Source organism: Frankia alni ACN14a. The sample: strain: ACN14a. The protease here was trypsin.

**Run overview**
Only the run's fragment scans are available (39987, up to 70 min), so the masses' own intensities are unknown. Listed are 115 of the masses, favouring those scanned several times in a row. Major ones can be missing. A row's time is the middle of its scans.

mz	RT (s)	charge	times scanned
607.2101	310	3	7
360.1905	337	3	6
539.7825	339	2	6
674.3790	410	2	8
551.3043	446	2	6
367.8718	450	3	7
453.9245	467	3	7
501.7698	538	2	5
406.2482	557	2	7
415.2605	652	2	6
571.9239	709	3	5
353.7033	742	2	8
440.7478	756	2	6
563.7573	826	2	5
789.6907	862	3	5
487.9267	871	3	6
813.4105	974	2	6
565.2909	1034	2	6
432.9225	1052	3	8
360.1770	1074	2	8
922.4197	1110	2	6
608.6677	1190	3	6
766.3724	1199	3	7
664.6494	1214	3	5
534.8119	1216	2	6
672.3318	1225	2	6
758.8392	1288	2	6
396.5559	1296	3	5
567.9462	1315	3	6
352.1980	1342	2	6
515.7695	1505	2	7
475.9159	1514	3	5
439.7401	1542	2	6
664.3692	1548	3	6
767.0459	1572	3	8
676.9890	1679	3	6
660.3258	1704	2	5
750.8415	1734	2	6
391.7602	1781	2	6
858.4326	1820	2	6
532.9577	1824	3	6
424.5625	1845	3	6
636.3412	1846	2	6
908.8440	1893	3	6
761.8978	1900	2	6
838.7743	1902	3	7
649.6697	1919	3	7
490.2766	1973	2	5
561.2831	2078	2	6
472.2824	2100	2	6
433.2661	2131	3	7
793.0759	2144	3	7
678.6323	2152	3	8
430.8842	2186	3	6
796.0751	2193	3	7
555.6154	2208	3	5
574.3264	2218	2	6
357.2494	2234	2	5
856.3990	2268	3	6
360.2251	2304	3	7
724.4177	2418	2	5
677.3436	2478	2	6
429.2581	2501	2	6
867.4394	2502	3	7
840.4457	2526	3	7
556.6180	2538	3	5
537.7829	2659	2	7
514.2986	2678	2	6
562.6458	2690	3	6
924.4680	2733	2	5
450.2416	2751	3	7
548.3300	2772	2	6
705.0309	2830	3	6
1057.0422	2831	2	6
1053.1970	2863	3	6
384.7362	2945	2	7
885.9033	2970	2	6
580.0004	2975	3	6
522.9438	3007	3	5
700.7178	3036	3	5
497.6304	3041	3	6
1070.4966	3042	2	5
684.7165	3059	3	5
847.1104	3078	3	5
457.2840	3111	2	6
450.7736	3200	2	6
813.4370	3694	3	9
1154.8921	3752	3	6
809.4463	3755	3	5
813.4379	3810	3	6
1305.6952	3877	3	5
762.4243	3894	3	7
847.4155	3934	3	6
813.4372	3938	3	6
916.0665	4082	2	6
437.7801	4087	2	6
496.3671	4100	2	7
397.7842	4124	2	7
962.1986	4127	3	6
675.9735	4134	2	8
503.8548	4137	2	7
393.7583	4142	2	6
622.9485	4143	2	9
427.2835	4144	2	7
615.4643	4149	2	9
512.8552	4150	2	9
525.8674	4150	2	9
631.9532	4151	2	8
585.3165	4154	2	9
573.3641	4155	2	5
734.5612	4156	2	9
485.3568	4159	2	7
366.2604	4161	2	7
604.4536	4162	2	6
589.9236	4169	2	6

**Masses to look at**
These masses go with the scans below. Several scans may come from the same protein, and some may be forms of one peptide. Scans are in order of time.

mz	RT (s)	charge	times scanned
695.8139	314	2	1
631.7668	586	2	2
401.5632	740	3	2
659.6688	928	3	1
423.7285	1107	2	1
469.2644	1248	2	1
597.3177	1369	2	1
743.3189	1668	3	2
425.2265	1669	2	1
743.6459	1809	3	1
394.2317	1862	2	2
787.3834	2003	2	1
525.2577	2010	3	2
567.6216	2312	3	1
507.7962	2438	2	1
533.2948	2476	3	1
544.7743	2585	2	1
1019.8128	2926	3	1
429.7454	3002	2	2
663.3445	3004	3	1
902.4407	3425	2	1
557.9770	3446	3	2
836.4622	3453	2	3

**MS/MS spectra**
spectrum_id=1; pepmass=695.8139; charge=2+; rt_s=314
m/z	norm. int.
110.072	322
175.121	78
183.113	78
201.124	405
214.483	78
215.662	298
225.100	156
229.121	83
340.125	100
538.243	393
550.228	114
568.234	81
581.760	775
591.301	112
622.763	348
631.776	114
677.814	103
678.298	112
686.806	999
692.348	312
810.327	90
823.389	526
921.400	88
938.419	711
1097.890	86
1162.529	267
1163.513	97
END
Explained peaks: 591.301 = y4, 692.348 = y5 +T, 823.389 = y6 +M, 938.419 = y7 +D, 538.243 = y8++ +H, 1162.529 = y9 +S, 581.760 = y9++, 229.121 = b2 +EV, 568.234 = b5 +SHD, 622.763 = b10++, 921.400 = y7-NH3, 550.228 = b5-H2O, 201.124 = a2, 686.806 = p-H2O++, 225.100 = int. SH, 340.125 = int. SHD, 110.072 = immonium H
Suggested sequence: EVSHDMTC(cam)QRK [99%]

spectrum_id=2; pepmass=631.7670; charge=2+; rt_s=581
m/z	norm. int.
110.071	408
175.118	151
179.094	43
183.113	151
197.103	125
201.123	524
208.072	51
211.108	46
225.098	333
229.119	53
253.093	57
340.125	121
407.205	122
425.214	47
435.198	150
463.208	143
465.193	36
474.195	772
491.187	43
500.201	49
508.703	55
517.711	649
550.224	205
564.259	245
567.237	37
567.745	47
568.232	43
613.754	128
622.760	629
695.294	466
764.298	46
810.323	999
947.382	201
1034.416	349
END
Compared with scan 1, the neutral mass is about 128.09 Da lighter. Shared peaks include scan 1's b2 and b5. Moved by the same mass, divided by the ion's charge: scan 1's y4 to 463.208 (y3 here), y5 to 564.259 (y4 here), y6 to 695.294 (y5 here), y7 to 810.323 (y6 here), y8++ to 474.195 (y7++ here).
Explained peaks: 175.118 = y1 +R, 463.208 = y3 +C(cam)Q, 564.259 = y4 +T, 695.294 = y5 +M, 810.323 = y6 +D, 947.382 = y7 +H, 474.195 = y7++, 1034.416 = y8 +S, 517.711 = y8++, 567.237 = y9++ +V, 229.119 = b2 +EV, 568.232 = b5 +SHD, 465.193 = y7-H2O++, 508.703 = y8-H2O++, 211.108 = b2-H2O, 435.198 = b4-H2O, 550.224 = b5-H2O, 201.123 = a2, 622.760 = p-H2O++, 197.103 = int. SH-CO, 225.098 = int. SH, 253.093 = int. HD, 340.125 = int. SHD, 110.071 = immonium H
Suggested sequence: EVSHDMTC(cam)QR [99%]

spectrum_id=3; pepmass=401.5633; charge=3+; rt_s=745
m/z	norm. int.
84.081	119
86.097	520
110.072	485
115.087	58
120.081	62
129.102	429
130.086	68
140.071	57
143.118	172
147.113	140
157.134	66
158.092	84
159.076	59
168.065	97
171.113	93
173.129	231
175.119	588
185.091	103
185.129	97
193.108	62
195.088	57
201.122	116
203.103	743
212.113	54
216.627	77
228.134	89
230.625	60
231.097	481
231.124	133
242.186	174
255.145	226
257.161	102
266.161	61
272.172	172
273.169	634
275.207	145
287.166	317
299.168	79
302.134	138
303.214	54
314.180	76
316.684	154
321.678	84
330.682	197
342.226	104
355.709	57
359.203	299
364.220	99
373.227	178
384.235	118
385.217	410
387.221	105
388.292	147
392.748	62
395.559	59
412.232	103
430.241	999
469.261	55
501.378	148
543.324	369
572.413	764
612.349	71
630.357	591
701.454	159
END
Explained peaks: 175.119 = y1 +R, 272.172 = y2 +P, 359.203 = y3 +S, 430.241 = y4 +A, 543.324 = y5 +L, 630.357 = y6 +S, 469.261 = y9++ +HGL, 266.161 = b2 +HK, 230.625 = b4++ +HG, 287.166 = b5++ +L, 330.682 = b6++ +S, 387.221 = b7++ +L, 158.092 = y1-NH3, 255.145 = y2-NH3, 412.232 = y4-H2O, 612.349 = y6-H2O, 193.108 = b3-H2O++, 321.678 = b6-H2O++, 395.559 = p-H2O+++, 143.118 = int. GL-CO, 157.134 = int. LA-CO, 159.076 = int. AS, 171.113 = int. GL, 173.129 = int. LS-CO, 185.091 = int. SP, 185.129 = int. LA, 195.088 = int. HG, 201.122 = int. LS, 84.081 = immonium K-NH3, 86.097 = immonium L/I, 110.072 = immonium H
Suggested sequence: HKHGLSLASPR [99%]
Another precursor seems to contribute: TEALLKK (2+, m/z 401.76): 147.113 = y1, 231.097 = b2, 275.207 = y2, 302.134 = b3, 388.292 = y3, 501.378 = y4, 572.413 = y5, 701.454 = y6

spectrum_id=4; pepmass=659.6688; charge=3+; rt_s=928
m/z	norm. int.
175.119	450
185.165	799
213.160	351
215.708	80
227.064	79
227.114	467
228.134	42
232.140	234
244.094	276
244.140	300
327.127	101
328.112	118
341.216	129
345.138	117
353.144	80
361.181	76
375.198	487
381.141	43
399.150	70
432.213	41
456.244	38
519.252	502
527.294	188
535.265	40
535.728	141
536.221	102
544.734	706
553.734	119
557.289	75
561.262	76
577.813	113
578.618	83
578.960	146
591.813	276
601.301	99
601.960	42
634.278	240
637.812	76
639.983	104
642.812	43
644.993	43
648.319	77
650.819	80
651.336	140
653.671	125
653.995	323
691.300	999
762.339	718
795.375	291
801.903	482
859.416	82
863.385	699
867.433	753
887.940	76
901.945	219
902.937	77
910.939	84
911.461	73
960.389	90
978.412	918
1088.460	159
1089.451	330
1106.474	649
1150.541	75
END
Explained peaks: 175.119 = y1 +R, 375.198 = y3 +AE, 561.262 = y5 +AD, 795.375 = y7 +PH, 867.433 = y15++, 244.140 = b2 +SR, 527.294 = b9++, 591.813 = b10++ +E, 801.903 = b14++, 901.945 = b16++ +AE, 227.114 = b2-NH3, 653.671 = p-H2O+++, 653.995 = p-NH3+++, 341.216 = int. IIN
Suggested sequence: SRPIINTRDEPHADAER [90%]

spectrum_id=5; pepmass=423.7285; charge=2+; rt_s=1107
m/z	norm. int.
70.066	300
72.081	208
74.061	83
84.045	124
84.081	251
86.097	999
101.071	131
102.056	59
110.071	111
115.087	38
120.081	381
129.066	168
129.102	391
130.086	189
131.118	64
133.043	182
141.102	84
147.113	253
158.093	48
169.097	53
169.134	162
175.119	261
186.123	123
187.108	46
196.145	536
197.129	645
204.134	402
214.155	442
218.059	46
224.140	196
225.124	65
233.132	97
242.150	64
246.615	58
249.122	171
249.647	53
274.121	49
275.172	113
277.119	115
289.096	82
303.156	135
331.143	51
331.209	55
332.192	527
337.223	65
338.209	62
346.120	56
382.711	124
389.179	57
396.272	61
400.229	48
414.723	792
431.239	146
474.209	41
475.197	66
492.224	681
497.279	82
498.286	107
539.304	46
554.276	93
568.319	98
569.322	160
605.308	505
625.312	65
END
Explained peaks: 147.113 = y1 +K, 204.134 = y2 +G, 275.172 = y3 +A, 332.192 = y4 +G, 492.224 = y5 +C(cam), 246.615 = y5++, 605.308 = y6 +L, 303.156 = y6++, 242.150 = b2 +QI, 129.102 = y1-H2O, 130.086 = y1-NH3, 186.123 = y2-H2O, 187.108 = y2-NH3, 475.197 = y5-NH3, 224.140 = b2-H2O, 225.124 = b2-NH3, 337.223 = b3-H2O, 338.209 = b3-NH3, 554.276 = b5-H2O, 625.312 = b6-H2O, 101.071 = a1, 214.155 = a2, 414.723 = p-H2O++, 129.066 = int. GA, 218.059 = int. C(cam)G, 274.121 = int. LC(cam), 289.096 = int. C(cam)GA, 331.143 = int. LC(cam)G, 346.120 = int. C(cam)GAG, 84.045 = immonium Q-NH3, 84.081 = immonium K-NH3, 86.097 = immonium L/I, 133.043 = immonium C(cam)
Suggested sequence: QILC(cam)GAGK [99%]

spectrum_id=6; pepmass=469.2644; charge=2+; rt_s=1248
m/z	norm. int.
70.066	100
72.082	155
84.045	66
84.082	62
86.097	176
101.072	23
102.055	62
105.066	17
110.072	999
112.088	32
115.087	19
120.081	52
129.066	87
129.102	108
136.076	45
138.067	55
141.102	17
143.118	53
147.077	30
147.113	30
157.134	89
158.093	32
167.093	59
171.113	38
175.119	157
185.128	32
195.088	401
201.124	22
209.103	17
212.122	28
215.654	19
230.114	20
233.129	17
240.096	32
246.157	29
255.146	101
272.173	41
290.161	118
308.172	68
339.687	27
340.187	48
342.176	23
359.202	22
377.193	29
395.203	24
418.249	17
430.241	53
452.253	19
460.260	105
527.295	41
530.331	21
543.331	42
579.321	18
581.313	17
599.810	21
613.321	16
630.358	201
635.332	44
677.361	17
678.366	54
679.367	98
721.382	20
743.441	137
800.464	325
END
Relative to scan 3, this peptide measures about 265.15 Da lighter. Shared peaks include that scan's y1, y2, y3, y4, y5 and y6.
Explained peaks: 175.119 = y1 +R, 272.173 = y2 +P, 359.202 = y3 +S, 430.241 = y4 +A, 543.331 = y5 +L, 630.358 = y6 +S, 743.441 = y7 +L, 800.464 = y8 +G, 195.088 = b2 +HG, 308.172 = b3 +L, 395.203 = b4 +S, 579.321 = b6 +LA, 158.093 = y1-NH3, 255.146 = y2-NH3, 342.176 = y3-NH3, 377.193 = b4-H2O, 167.093 = a2, 460.260 = p-H2O++, 143.118 = int. GL-CO, 157.134 = int. LA-CO, 171.113 = int. GL, 185.128 = int. LA, 201.124 = int. LS, 70.066 = immonium P, 86.097 = immonium L/I, 110.072 = immonium H, 112.088 = immonium R-NH3
Suggested sequence: HGLSLASPR [99%]

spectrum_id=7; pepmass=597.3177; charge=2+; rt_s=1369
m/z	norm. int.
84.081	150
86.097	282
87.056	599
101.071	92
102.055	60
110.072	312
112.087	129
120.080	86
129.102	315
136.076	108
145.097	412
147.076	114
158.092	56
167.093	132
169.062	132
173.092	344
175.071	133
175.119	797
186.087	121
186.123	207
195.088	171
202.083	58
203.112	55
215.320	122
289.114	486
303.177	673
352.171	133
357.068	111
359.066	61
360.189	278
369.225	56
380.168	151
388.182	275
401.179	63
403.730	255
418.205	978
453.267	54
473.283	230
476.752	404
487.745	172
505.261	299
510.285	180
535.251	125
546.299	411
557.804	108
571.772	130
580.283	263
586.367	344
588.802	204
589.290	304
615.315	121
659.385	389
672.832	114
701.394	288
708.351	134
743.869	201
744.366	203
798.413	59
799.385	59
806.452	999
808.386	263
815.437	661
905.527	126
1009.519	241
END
Explained peaks: 175.119 = y1 +R, 303.177 = y3 +GA, 418.205 = y4 +N(deam), 546.299 = y5 +K, 659.385 = y6 +L, 806.452 = y7 +F, 403.730 = y7++, 905.527 = y8 +V, 453.267 = y8++, 510.285 = y9++ +N, 175.071 = b2 +SS, 289.114 = b3 +N, 388.182 = b4 +V, 535.251 = b5 +F, 158.092 = y1-NH3, 401.179 = y4-NH3, 147.076 = a2, 360.189 = a4, 588.802 = p-NH3++, 202.083 = int. SN, 84.081 = immonium K-NH3, 86.097 = immonium L/I, 87.056 = immonium N, 112.087 = immonium R-NH3, 120.080 = immonium F
Suggested sequence: SSNVFLKN(deam)GAR [99%]

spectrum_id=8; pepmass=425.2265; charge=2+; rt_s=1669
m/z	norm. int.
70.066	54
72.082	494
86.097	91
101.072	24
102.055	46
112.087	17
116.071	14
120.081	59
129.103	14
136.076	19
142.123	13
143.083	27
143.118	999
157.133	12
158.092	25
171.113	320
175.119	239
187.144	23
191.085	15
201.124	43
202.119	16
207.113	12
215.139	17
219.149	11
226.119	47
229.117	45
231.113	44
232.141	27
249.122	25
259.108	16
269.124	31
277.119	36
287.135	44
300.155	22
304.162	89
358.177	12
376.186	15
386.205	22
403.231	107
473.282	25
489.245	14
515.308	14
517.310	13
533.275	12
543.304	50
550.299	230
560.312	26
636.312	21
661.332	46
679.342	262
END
Explained peaks: 175.119 = y1 +R, 304.162 = y2 +E, 403.231 = y3 +V, 550.299 = y4 +F, 679.342 = y5 +E, 171.113 = b2 +AV, 300.155 = b3 +E, 158.092 = y1-NH3, 287.135 = y2-NH3, 386.205 = y3-NH3, 533.275 = y4-NH3, 661.332 = y5-H2O, 143.118 = a2, 201.124 = int. VE-CO, 229.117 = int. VE, 249.122 = int. EF-CO, 259.108 = int. EF-H2O, 277.119 = int. EF, 358.177 = int. VEF-H2O, 376.186 = int. VEF, 72.082 = immonium V, 102.055 = immonium E, 112.087 = immonium R-NH3, 120.081 = immonium F
Suggested sequence: AVEFVER [99%]

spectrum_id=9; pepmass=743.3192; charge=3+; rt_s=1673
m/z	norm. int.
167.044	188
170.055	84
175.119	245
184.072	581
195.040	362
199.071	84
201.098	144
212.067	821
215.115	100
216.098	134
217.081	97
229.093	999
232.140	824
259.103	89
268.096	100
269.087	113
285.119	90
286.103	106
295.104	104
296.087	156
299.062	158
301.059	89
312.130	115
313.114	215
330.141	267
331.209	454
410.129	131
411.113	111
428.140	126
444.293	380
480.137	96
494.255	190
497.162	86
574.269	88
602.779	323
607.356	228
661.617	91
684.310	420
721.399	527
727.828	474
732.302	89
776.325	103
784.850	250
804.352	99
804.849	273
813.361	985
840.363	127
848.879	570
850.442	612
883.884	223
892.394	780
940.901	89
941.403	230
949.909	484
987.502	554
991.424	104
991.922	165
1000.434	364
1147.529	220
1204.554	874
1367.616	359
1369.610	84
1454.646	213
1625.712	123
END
Explained peaks: 175.119 = y1 +R, 232.140 = y2 +G, 331.209 = y3 +V, 444.293 = y4 +L, 607.356 = y5 +Y, 721.399 = y6 +N, 850.442 = y7 +E, 987.502 = y8 +H, 494.255 = y8++, 1147.529 = y9 +C(cam), 574.269 = y9++, 1204.554 = y10 +G, 602.779 = y10++, 1367.616 = y11 +Y, 684.310 = y11++, 1454.646 = y12 +S, 727.828 = y12++, 784.850 = y13++ +N, 1625.712 = y14 +G, 813.361 = y14++, 848.879 = y15++ +A, 892.394 = y16++ +S, 949.909 = y17++ +D, 1000.434 = y18++ +T, 229.093 = b2 +NN, 330.141 = b3 +T, 215.115 = y2-NH3, 804.352 = y14-H2O++, 804.849 = y14-NH3++, 840.363 = y15-NH3++, 883.884 = y16-NH3++, 940.901 = y17-H2O++, 941.403 = y17-NH3++, 991.424 = y18-H2O++, 991.922 = y18-NH3++, 212.067 = b2-NH3, 312.130 = b3-H2O, 313.114 = b3-NH3, 428.140 = b4-NH3, 201.098 = a2, 199.071 = int. TD-H2O, 216.098 = int. NT, 217.081 = int. TD, 259.103 = int. GNS
Suggested sequence: NNTDSAGNSYGC(cam)HENYLVGR [99%]

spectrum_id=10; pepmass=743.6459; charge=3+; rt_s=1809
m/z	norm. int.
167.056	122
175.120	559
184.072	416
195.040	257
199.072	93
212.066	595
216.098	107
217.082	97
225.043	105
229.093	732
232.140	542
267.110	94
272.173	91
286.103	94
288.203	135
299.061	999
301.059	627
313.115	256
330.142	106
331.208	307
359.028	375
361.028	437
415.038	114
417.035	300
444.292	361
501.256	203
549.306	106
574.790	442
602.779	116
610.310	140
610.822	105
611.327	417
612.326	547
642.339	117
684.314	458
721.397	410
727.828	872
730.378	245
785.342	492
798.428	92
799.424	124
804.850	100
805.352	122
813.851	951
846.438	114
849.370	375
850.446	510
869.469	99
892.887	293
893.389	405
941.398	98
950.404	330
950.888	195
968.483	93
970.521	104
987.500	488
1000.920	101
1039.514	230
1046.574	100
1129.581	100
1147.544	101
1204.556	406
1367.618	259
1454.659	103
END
Against scan 9, the neutral mass is about 0.98 Da heavier. The peaks in common include scan 9's y8, y9, y10, y10++, y11, y11++, y12 and y12++. Shifted by that mass, divided by the ion's charge: that scan's y13++ to 785.342, y14++ to 813.851, y15++ to 849.370, y16++ to 892.887, y17++ to 950.404.
Explained peaks: 175.120 = y1 +R, 232.140 = y2 +G, 331.208 = y3 +V, 444.292 = y4 +L, 721.397 = y6 +NY, 850.446 = y7 +E, 987.500 = y8 +H, 1147.544 = y9 +C(cam), 1204.556 = y10 +G, 602.779 = y10++, 1367.618 = y11 +Y, 684.314 = y11++, 1454.659 = y12 +S, 727.828 = y12++, 785.342 = y13++ +N(deam), 813.851 = y14++ +G, 849.370 = y15++ +A, 892.887 = y16++ +S, 950.404 = y17++ +D, 1000.920 = y18++ +T, 229.093 = b2 +NN, 330.142 = b3 +T, 804.850 = y14-H2O++, 805.352 = y14-NH3++, 941.398 = y17-H2O++, 212.066 = b2-NH3, 313.115 = b3-NH3, 199.072 = int. TD-H2O, 216.098 = int. NT, 217.082 = int. TD, 267.110 = int. HE, 893.389 = y16++ iso1
Suggested sequence: NNTDSAGN(deam)SYGC(cam)HENYLVGR [99%]

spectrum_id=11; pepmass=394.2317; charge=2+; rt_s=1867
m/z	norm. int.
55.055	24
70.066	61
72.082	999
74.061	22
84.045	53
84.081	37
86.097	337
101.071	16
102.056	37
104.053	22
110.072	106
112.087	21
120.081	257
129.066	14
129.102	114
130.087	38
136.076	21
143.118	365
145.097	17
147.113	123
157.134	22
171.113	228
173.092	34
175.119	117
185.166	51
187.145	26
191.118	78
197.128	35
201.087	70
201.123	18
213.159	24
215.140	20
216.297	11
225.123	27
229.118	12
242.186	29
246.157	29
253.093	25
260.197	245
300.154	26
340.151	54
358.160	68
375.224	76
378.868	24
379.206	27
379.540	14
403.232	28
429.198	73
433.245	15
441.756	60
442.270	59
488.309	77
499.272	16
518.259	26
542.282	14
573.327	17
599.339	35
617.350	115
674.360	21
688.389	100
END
Explained peaks: 147.113 = y1 +K, 260.197 = y2 +L, 375.224 = y3 +D, 488.309 = y4 +L, 617.350 = y5 +E, 688.389 = y6 +A, 171.113 = b2 +VA, 300.154 = b3 +E, 129.102 = y1-H2O, 130.087 = y1-NH3, 242.186 = y2-H2O, 599.339 = y5-H2O, 143.118 = a2, 173.092 = int. AE-CO, 201.087 = int. AE, 201.123 = int. LD-CO, 229.118 = int. LD, 340.151 = int. ELD-H2O, 358.160 = int. ELD, 429.198 = int. AELD, 72.082 = immonium V, 84.045 = immonium E-H2O, 84.081 = immonium K-NH3, 86.097 = immonium L/I, 102.056 = immonium E
Suggested sequence: VAELDLK [99%]

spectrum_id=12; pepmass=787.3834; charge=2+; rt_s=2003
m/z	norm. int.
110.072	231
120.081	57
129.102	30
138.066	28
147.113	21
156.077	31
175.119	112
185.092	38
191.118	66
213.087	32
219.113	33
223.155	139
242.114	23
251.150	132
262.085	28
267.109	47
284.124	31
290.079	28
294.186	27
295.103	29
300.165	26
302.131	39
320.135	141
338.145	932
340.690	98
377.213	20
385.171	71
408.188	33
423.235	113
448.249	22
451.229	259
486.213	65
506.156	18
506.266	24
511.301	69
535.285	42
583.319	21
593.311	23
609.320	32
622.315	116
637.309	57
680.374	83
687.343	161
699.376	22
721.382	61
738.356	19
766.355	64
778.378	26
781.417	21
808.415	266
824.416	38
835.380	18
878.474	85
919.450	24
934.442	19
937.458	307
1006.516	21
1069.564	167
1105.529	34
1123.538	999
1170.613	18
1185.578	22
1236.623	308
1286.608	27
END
Explained peaks: 175.119 = y1 +R, 377.213 = y3 +TT, 448.249 = y4 +A, 535.285 = y5 +S, 622.315 = y6 +S, 721.382 = y7 +V, 808.415 = y8 +S, 937.458 = y9 +E, 1123.538 = y10 +W, 1236.623 = y11 +I, 687.343 = y12++ +H, 338.145 = b3 +AEH, 451.229 = b4 +I, 637.309 = b5 +W, 766.355 = b6 +E, 919.450 = y9-H2O, 1105.529 = y10-H2O, 320.135 = b3-H2O, 835.380 = b7-H2O, 934.442 = b8-H2O, 423.235 = a4, 738.356 = a6, 778.378 = p-H2O++, 223.155 = int. HI-CO, 251.150 = int. HI, 267.109 = int. EH, 110.072 = immonium H
Suggested sequence: AEHIWESVSSATTR [99%]

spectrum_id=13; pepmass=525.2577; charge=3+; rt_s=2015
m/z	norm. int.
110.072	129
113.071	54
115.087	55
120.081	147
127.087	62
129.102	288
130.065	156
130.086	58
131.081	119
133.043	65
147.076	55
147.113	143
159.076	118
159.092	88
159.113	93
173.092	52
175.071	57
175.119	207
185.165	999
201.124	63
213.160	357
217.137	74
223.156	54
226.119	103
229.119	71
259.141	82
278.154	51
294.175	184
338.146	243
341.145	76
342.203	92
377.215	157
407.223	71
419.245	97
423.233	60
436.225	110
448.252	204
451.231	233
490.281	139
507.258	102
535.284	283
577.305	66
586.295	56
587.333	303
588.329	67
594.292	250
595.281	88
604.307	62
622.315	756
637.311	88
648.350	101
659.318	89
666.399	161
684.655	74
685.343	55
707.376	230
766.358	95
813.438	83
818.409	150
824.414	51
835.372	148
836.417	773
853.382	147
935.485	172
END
The same neutral mass as scan 12, at another charge and at about the same time. The peaks in common include that scan's b4, b5, b6, y1, y3, y4, y5 and y6.
Explained peaks: 175.119 = y1 +R, 377.215 = y3 +TT, 448.252 = y4 +A, 535.284 = y5 +S, 622.315 = y6 +S, 338.146 = b3 +AEH, 451.231 = b4 +I, 226.119 = b4++, 637.311 = b5 +W, 766.358 = b6 +E, 853.382 = b7 +S, 259.141 = y2-NH3, 604.307 = y6-H2O, 835.372 = b7-H2O, 173.092 = a2, 423.233 = a4, 110.072 = immonium H, 159.092 = immonium W
Suggested sequence: AEHIWESVSSATTR [99%]

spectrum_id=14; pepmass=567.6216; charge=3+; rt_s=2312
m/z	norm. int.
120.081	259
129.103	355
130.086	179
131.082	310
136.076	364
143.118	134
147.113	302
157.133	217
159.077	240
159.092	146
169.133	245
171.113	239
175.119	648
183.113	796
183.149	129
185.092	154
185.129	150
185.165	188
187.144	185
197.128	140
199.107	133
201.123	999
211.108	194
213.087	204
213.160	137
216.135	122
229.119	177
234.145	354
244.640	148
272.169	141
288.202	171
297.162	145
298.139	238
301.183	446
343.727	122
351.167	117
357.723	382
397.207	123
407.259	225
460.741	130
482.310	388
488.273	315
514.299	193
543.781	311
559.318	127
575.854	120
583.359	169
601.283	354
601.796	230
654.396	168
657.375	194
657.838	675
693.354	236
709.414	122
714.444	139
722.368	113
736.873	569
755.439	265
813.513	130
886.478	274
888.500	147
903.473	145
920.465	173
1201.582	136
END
Explained peaks: 147.113 = y1 +K, 234.145 = y2 +S, 397.207 = y3 +Y, 199.107 = y3++, 543.781 = y8++, 1201.582 = y9 +D, 657.838 = y10++ +L, 693.354 = y11++ +A, 736.873 = y12++ +S, 229.119 = b2 +EV, 129.103 = y1-H2O, 130.086 = y1-NH3, 216.135 = y2-H2O, 211.108 = b2-H2O, 298.139 = b3-H2O, 201.123 = a2, 136.076 = immonium Y
Suggested sequence: EVSALDIQREYYSK [99%]

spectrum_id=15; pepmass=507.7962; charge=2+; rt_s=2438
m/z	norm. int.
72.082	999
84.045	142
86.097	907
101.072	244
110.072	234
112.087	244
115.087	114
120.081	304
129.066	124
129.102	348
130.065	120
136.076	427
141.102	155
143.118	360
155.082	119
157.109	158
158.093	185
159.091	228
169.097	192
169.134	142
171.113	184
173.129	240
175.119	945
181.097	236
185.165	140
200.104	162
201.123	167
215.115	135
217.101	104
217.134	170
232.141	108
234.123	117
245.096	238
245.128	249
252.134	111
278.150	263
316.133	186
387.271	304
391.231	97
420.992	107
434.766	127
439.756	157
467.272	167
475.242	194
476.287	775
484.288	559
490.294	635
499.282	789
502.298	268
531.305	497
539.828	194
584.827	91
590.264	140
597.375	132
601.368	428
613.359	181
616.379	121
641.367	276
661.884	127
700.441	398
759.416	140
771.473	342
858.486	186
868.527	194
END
Explained peaks: 175.119 = y1 +R, 232.141 = y2 +G, 531.305 = y4 +LW, 759.416 = y6 +LD, 858.486 = y7 +V, 484.288 = b4, 597.375 = b5 +L, 157.109 = y1-H2O, 158.093 = y1-NH3, 215.115 = y2-NH3, 499.282 = p-NH3++, 72.082 = immonium V, 86.097 = immonium L/I, 112.087 = immonium R-NH3, 159.091 = immonium W
Suggested sequence: RVLDLWGR [99%]
Another precursor seems to contribute: M(ox)PAVVDLVR (2+, m/z 508.28): 245.096 = b2, 316.133 = b3, 387.271 = y3, 502.298 = y4, 601.368 = y5, 700.441 = y6, 771.473 = y7, 868.527 = y8

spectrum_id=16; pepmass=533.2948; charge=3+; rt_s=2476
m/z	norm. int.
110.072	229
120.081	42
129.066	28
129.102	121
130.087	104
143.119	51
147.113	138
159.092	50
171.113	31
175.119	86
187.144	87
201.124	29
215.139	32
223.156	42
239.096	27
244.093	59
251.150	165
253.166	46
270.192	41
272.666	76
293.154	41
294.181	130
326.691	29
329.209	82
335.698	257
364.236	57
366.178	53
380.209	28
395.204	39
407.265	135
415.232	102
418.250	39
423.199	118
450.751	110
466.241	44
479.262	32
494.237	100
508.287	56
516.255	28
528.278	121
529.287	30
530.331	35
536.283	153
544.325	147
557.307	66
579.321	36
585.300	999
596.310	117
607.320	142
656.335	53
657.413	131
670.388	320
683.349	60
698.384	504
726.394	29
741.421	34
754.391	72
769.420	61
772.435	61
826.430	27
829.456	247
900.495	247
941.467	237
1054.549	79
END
Explained peaks: 147.113 = y1 +K, 294.181 = y2 +F, 407.265 = y3 +L, 544.325 = y4 +H, 272.666 = y4++, 657.413 = y5 +I, 329.209 = y5++, 772.435 = y6 +D, 829.456 = y7 +G, 415.232 = y7++, 900.495 = y8 +A, 450.751 = y8++, 270.192 = b2 +LR, 528.278 = b4 +EE, 585.300 = b5 +G, 293.154 = b5++, 698.384 = b6 +I, 769.420 = b7 +A, 941.467 = b9 +GD, 1054.549 = b10 +I, 596.310 = b11++ +H, 129.102 = y1-H2O, 130.087 = y1-NH3, 656.335 = y12-NH3++, 253.166 = b2-NH3, 557.307 = a5, 670.388 = a6, 741.421 = a7, 129.066 = int. AG, 143.119 = int. GI-CO, 171.113 = int. GI, 223.156 = int. IH-CO, 244.093 = int. AGD, 251.150 = int. IH, 364.236 = int. IHL, 366.178 = int. DIH, 423.199 = int. GDIH, 479.262 = int. DIHL, 110.072 = immonium H, 120.081 = immonium F
Suggested sequence: LREEGIAGDIHLFK [99%]

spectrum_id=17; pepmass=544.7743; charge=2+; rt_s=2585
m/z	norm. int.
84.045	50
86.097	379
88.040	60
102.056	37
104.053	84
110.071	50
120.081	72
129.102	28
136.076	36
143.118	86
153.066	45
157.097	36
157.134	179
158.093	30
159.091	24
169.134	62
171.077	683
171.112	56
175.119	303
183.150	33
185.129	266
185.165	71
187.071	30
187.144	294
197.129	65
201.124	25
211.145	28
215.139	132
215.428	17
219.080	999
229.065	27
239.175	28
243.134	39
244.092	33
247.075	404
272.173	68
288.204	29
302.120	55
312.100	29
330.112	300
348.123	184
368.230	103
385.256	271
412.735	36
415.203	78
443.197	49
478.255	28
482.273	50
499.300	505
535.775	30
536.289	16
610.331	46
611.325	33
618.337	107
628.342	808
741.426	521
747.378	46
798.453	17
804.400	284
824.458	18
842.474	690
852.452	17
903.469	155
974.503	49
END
Explained peaks: 175.119 = y1 +R, 288.204 = y2 +I, 385.256 = y3 +P, 499.300 = y4 +N, 628.342 = y5 +E, 741.426 = y6 +L, 842.474 = y7 +T, 247.075 = b2 +DM, 348.123 = b3 +T, 158.093 = y1-NH3, 368.230 = y3-NH3, 482.273 = y4-NH3, 610.331 = y5-H2O, 824.458 = y7-H2O, 412.735 = y7-H2O++, 478.255 = y8-H2O++, 229.065 = b2-H2O, 330.112 = b3-H2O, 443.197 = b4-H2O, 88.040 = a1, 219.080 = a2, 535.775 = p-H2O++, 183.150 = int. PI-CO, 187.144 = int. TL-CO, 197.129 = int. TL-H2O, 211.145 = int. PI, 215.139 = int. TL, 243.134 = int. LE, 244.092 = int. EN, 84.045 = immonium E-H2O, 86.097 = immonium L/I, 102.056 = immonium E, 104.053 = immonium M
Suggested sequence: DMTLENPIR [99%]

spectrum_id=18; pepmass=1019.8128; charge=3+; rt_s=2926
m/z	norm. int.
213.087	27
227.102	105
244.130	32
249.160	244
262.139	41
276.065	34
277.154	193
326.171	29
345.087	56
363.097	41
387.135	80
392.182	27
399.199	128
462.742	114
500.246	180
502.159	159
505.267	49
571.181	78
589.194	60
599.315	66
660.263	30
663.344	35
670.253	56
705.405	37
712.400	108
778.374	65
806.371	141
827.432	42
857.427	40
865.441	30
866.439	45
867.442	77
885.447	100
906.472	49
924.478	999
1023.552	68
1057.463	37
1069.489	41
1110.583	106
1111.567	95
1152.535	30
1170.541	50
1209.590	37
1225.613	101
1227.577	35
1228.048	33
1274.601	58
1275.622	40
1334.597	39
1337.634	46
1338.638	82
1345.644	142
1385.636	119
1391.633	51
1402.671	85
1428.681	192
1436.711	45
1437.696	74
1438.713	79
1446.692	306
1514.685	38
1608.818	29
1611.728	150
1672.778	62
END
Explained peaks: 262.139 = y2 +DK, 399.199 = y3 +H, 500.246 = y4 +T, 599.315 = y5 +V, 712.400 = y6 +L, 827.432 = y7 +D, 924.478 = y8 +P, 462.742 = y8++, 1023.552 = y9 +V, 1110.583 = y10 +S, 1225.613 = y11 +D, 1385.636 = y12 +C(cam), 1514.685 = y13 +E, 1611.728 = y14 +P, 806.371 = y14++, 1334.597 = y24++, 277.154 = b2 +LY, 505.267 = b4 +LD, 885.447 = b8, 1274.601 = b11 +PEY, 1345.644 = b12 +A, 1446.692 = b13 +T, 1672.778 = b15 +PE, 244.130 = y2-H2O, 906.472 = y8-H2O, 867.442 = b8-H2O, 1428.681 = b13-H2O, 249.160 = a2, 213.087 = int. PD, 227.102 = int. PE, 276.065 = int. C(cam)D, 326.171 = int. PDL, 345.087 = int. C(cam)DS-H2O, 363.097 = int. C(cam)DS, 387.135 = int. PEC(cam), 392.182 = int. YLD, 502.159 = int. PEC(cam)D, 589.194 = int. PEC(cam)DS, 663.344 = int. PDLVTH
Suggested sequence: LYLDVGSHPEYATPEC(cam)DSVPDLVTHDK [99%]

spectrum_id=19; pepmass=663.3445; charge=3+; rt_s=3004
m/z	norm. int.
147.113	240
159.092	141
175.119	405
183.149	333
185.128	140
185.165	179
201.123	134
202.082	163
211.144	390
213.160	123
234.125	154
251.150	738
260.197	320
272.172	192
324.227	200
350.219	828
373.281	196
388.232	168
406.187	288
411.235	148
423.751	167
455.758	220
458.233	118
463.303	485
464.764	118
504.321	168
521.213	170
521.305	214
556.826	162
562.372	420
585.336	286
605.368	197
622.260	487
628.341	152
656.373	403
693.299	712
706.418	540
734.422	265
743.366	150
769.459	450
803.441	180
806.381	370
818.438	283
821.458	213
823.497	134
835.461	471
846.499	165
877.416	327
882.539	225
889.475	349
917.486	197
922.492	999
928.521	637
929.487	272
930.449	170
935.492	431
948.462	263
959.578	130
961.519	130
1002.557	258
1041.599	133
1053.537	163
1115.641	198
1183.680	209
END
Explained peaks: 147.113 = y1 +K, 260.197 = y2 +L, 373.281 = y3 +L, 504.321 = y4 +M, 605.368 = y5 +T, 706.418 = y6 +T, 835.461 = y7 +E, 922.492 = y8 +S, 1053.537 = y9 +M, 251.150 = b2 +LH, 350.219 = b3 +V, 463.303 = b4 +I, 562.372 = b5 +V, 734.422 = b7 +GD, 821.458 = b8 +S, 935.492 = b9 +N, 818.438 = y7-NH3, 803.441 = b8-H2O, 917.486 = b9-H2O, 185.165 = int. VI-CO, 202.082 = int. SN, 213.160 = int. VI
Suggested sequence: LHVIVGDSNMSETTMLLK [99%]

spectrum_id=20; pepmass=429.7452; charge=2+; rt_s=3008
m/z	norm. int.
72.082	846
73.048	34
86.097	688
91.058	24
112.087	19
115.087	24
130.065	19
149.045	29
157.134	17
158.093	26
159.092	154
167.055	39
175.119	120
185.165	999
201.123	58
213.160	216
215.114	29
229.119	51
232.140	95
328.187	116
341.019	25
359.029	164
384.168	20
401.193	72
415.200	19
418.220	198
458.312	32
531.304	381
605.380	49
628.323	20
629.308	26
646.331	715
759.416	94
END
Compared with scan 15, this peptide measures about 156.10 Da lighter. The peaks in common include that scan's y1, y2, y4 and y6. Moved by the same mass: that scan's b4 to 328.187 (b3 here).
Explained peaks: 175.119 = y1 +R, 232.140 = y2 +G, 418.220 = y3 +W, 531.304 = y4 +L, 646.331 = y5 +D, 759.416 = y6 +L, 213.160 = b2 +VL, 328.187 = b3 +D, 158.093 = y1-NH3, 215.114 = y2-NH3, 401.193 = y3-NH3, 628.323 = y5-H2O, 629.308 = y5-NH3, 185.165 = a2, 201.123 = int. LD-CO, 229.119 = int. LD, 415.200 = int. DLW, 72.082 = immonium V, 86.097 = immonium L/I, 112.087 = immonium R-NH3, 159.092 = immonium W
Suggested sequence: VLDLWGR [99%]

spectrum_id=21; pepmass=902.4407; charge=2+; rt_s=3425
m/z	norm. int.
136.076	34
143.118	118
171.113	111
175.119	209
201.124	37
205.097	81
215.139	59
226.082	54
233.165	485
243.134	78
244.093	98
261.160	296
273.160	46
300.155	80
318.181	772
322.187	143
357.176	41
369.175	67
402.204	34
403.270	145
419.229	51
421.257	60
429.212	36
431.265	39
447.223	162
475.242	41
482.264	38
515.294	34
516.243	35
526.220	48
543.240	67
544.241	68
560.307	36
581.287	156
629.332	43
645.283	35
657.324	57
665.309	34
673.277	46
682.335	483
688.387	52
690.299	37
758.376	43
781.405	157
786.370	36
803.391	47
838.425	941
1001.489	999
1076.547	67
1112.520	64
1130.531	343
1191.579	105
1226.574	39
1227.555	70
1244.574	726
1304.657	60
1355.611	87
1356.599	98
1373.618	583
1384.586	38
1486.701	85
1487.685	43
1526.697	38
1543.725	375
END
Explained peaks: 175.119 = y1 +R, 322.187 = y2 +F, 421.257 = y3 +V, 581.287 = y4 +C(cam), 682.335 = y5 +T, 781.405 = y6 +V, 838.425 = y7 +G, 1001.489 = y8 +Y, 1130.531 = y9 +E, 1244.574 = y10 +N, 1373.618 = y11 +E, 1486.701 = y12 +L, 1543.725 = y13 +G, 261.160 = b2 +IF, 318.181 = b3 +G, 431.265 = b4 +L, 560.307 = b5 +E, 803.391 = b7 +NE, 665.309 = y5-NH3, 1112.520 = y9-H2O, 1226.574 = y10-H2O, 1227.555 = y10-NH3, 1355.611 = y11-H2O, 1356.599 = y11-NH3, 1526.697 = y13-NH3, 657.324 = b6-NH3, 786.370 = b7-NH3, 233.165 = a2, 403.270 = a4, 143.118 = int. GL-CO, 171.113 = int. GL, 201.124 = int. VT, 205.097 = int. FG, 215.139 = int. LE-CO, 226.082 = int. EN-H2O, 243.134 = int. LE, 244.093 = int. EN, 300.155 = int. GLE, 357.176 = int. LEN, 447.223 = int. FGLE, 136.076 = immonium Y
Suggested sequence: IFGLENEYGVTC(cam)VFR [99%]

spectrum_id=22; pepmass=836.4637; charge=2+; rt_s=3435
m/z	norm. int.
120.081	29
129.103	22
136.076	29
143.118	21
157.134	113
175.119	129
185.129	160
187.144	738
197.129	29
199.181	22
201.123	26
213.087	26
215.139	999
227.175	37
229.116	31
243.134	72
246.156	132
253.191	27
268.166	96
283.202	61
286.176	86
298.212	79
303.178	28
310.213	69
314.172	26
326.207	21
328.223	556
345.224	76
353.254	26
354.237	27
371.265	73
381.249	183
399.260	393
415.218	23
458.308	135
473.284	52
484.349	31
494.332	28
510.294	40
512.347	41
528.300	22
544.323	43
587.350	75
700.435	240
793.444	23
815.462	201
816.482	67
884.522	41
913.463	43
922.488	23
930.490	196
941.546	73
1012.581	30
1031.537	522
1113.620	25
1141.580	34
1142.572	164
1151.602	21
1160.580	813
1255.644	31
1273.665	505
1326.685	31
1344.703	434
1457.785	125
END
Explained peaks: 175.119 = y1 +R, 246.156 = y2 +A, 345.224 = y3 +V, 458.308 = y4 +L, 587.350 = y5 +E, 700.435 = y6 +L, 815.462 = y7 +D, 930.490 = y8 +D, 1031.537 = y9 +T, 1160.580 = y10 +E, 1273.665 = y11 +I, 1344.703 = y12 +A, 1457.785 = y13 +L, 215.139 = b2 +TL, 328.223 = b3 +L, 399.260 = b4 +A, 512.347 = b5 +I, 913.463 = y8-NH3, 1142.572 = y10-H2O, 1255.644 = y11-H2O, 1326.685 = y12-H2O, 197.129 = b2-H2O, 310.213 = b3-H2O, 381.249 = b4-H2O, 494.332 = b5-H2O, 187.144 = a2, 371.265 = a4, 484.349 = a5, 157.134 = int. LA-CO, 185.129 = int. LA, 199.181 = int. LL-CO, 201.123 = int. DL-CO, 227.175 = int. LL, 229.116 = int. DL, 243.134 = int. IE, 298.212 = int. LLA, 314.172 = int. AIE, 415.218 = int. AIET
Suggested sequence: TLLAIETDDLELVAR [99%]

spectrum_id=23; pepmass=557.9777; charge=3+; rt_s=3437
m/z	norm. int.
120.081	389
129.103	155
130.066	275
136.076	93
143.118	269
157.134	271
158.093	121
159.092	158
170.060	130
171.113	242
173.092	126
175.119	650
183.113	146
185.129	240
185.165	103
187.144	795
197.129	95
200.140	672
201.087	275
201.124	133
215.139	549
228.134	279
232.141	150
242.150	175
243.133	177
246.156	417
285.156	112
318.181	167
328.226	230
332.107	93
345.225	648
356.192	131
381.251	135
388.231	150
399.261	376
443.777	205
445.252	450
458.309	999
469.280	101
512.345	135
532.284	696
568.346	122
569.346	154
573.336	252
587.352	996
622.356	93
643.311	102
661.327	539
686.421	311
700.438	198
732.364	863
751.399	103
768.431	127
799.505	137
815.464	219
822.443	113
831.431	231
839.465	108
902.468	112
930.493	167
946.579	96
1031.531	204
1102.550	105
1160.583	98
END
The same neutral mass as scan 22, at another charge and at about the same time. Recurring here: that scan's y3, y4, y5, y6, y7, y8, y9 and y10.
Explained peaks: 175.119 = y1 +R, 246.156 = y2 +A, 345.225 = y3 +V, 458.309 = y4 +L, 587.352 = y5 +E, 700.438 = y6 +L, 815.464 = y7 +D, 930.493 = y8 +D, 1031.531 = y9 +T, 1160.583 = y10 +E, 215.139 = b2 +TL, 328.226 = b3 +L, 399.261 = b4 +A, 512.345 = b5 +I, 158.093 = y1-NH3, 569.346 = y5-H2O, 197.129 = b2-H2O, 381.251 = b4-H2O, 187.144 = a2, 143.118 = int. VA-CO, 157.134 = int. LA-CO, 171.113 = int. VA, 185.129 = int. LA, 243.133 = int. IE, 332.107 = int. TDD
Suggested sequence: TLLAIETDDLELVAR [99%]
Another precursor seems to contribute: NLGALVAEAVAESGGVGR (3+, m/z 557.30): 228.134 = b2, 232.141 = y2, 285.156 = b3, 356.192 = b4, 388.231 = y4, 445.252 = y5, 469.280 = b5, 532.284 = y6, 568.346 = b6, 661.327 = y7, 732.364 = y8, 768.431 = b8, 831.431 = y9, 839.465 = b9, 902.468 = y10, 1102.550 = y12

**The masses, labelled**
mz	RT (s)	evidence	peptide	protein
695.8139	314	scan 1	EVSHDMTC(cam)QRK	pafA
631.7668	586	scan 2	EVSHDMTC(cam)QR	pafA
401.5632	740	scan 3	HKHGLSLASPR	pafA
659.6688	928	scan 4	SRPIINTRDEPHADAER	pafA
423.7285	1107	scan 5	QILC(cam)GAGK	pafA
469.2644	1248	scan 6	HGLSLASPR	pafA
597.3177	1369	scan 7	SSNVFLKN(deam)GAR	pafA
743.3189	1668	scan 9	NNTDSAGNSYGC(cam)HENYLVGR	pafA
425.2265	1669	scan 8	AVEFVER	pafA
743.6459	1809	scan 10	NNTDSAGN(deam)SYGC(cam)HENYLVGR	pafA
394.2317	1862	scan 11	VAELDLK	pafA
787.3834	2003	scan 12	AEHIWESVSSATTR	pafA
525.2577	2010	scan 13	AEHIWESVSSATTR	pafA
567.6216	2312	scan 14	EVSALDIQREYYSK	pafA
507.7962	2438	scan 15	RVLDLWGR	pafA
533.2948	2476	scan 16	LREEGIAGDIHLFK	pafA
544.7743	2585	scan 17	DMTLENPIR	pafA
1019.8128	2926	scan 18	LYLDVGSHPEYATPEC(cam)DSVPDLVTHDK	pafA
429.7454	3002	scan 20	VLDLWGR	pafA
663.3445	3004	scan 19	LHVIVGDSNMSETTMLLK	pafA
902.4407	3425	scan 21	IFGLENEYGVTC(cam)VFR	pafA
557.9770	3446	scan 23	TLLAIETDDLELVAR	pafA
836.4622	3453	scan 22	TLLAIETDDLELVAR	pafA

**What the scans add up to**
- Scans 1, 2, 3, 4, 5, 6, 7, 8, 9, 10, 11, 12, 13, 14, 15, 16, 17, 18, 19, 20, 21, 22 and 23: 20 peptides of Pup--protein ligase (pafA, Q0RLT2). These scans cover residues 5-19, 43-80, 97-130, 149-156, 172-202, 206-223, 242-250, 254-264, 272-292, 301-323 and 339-356 of its 452 residues.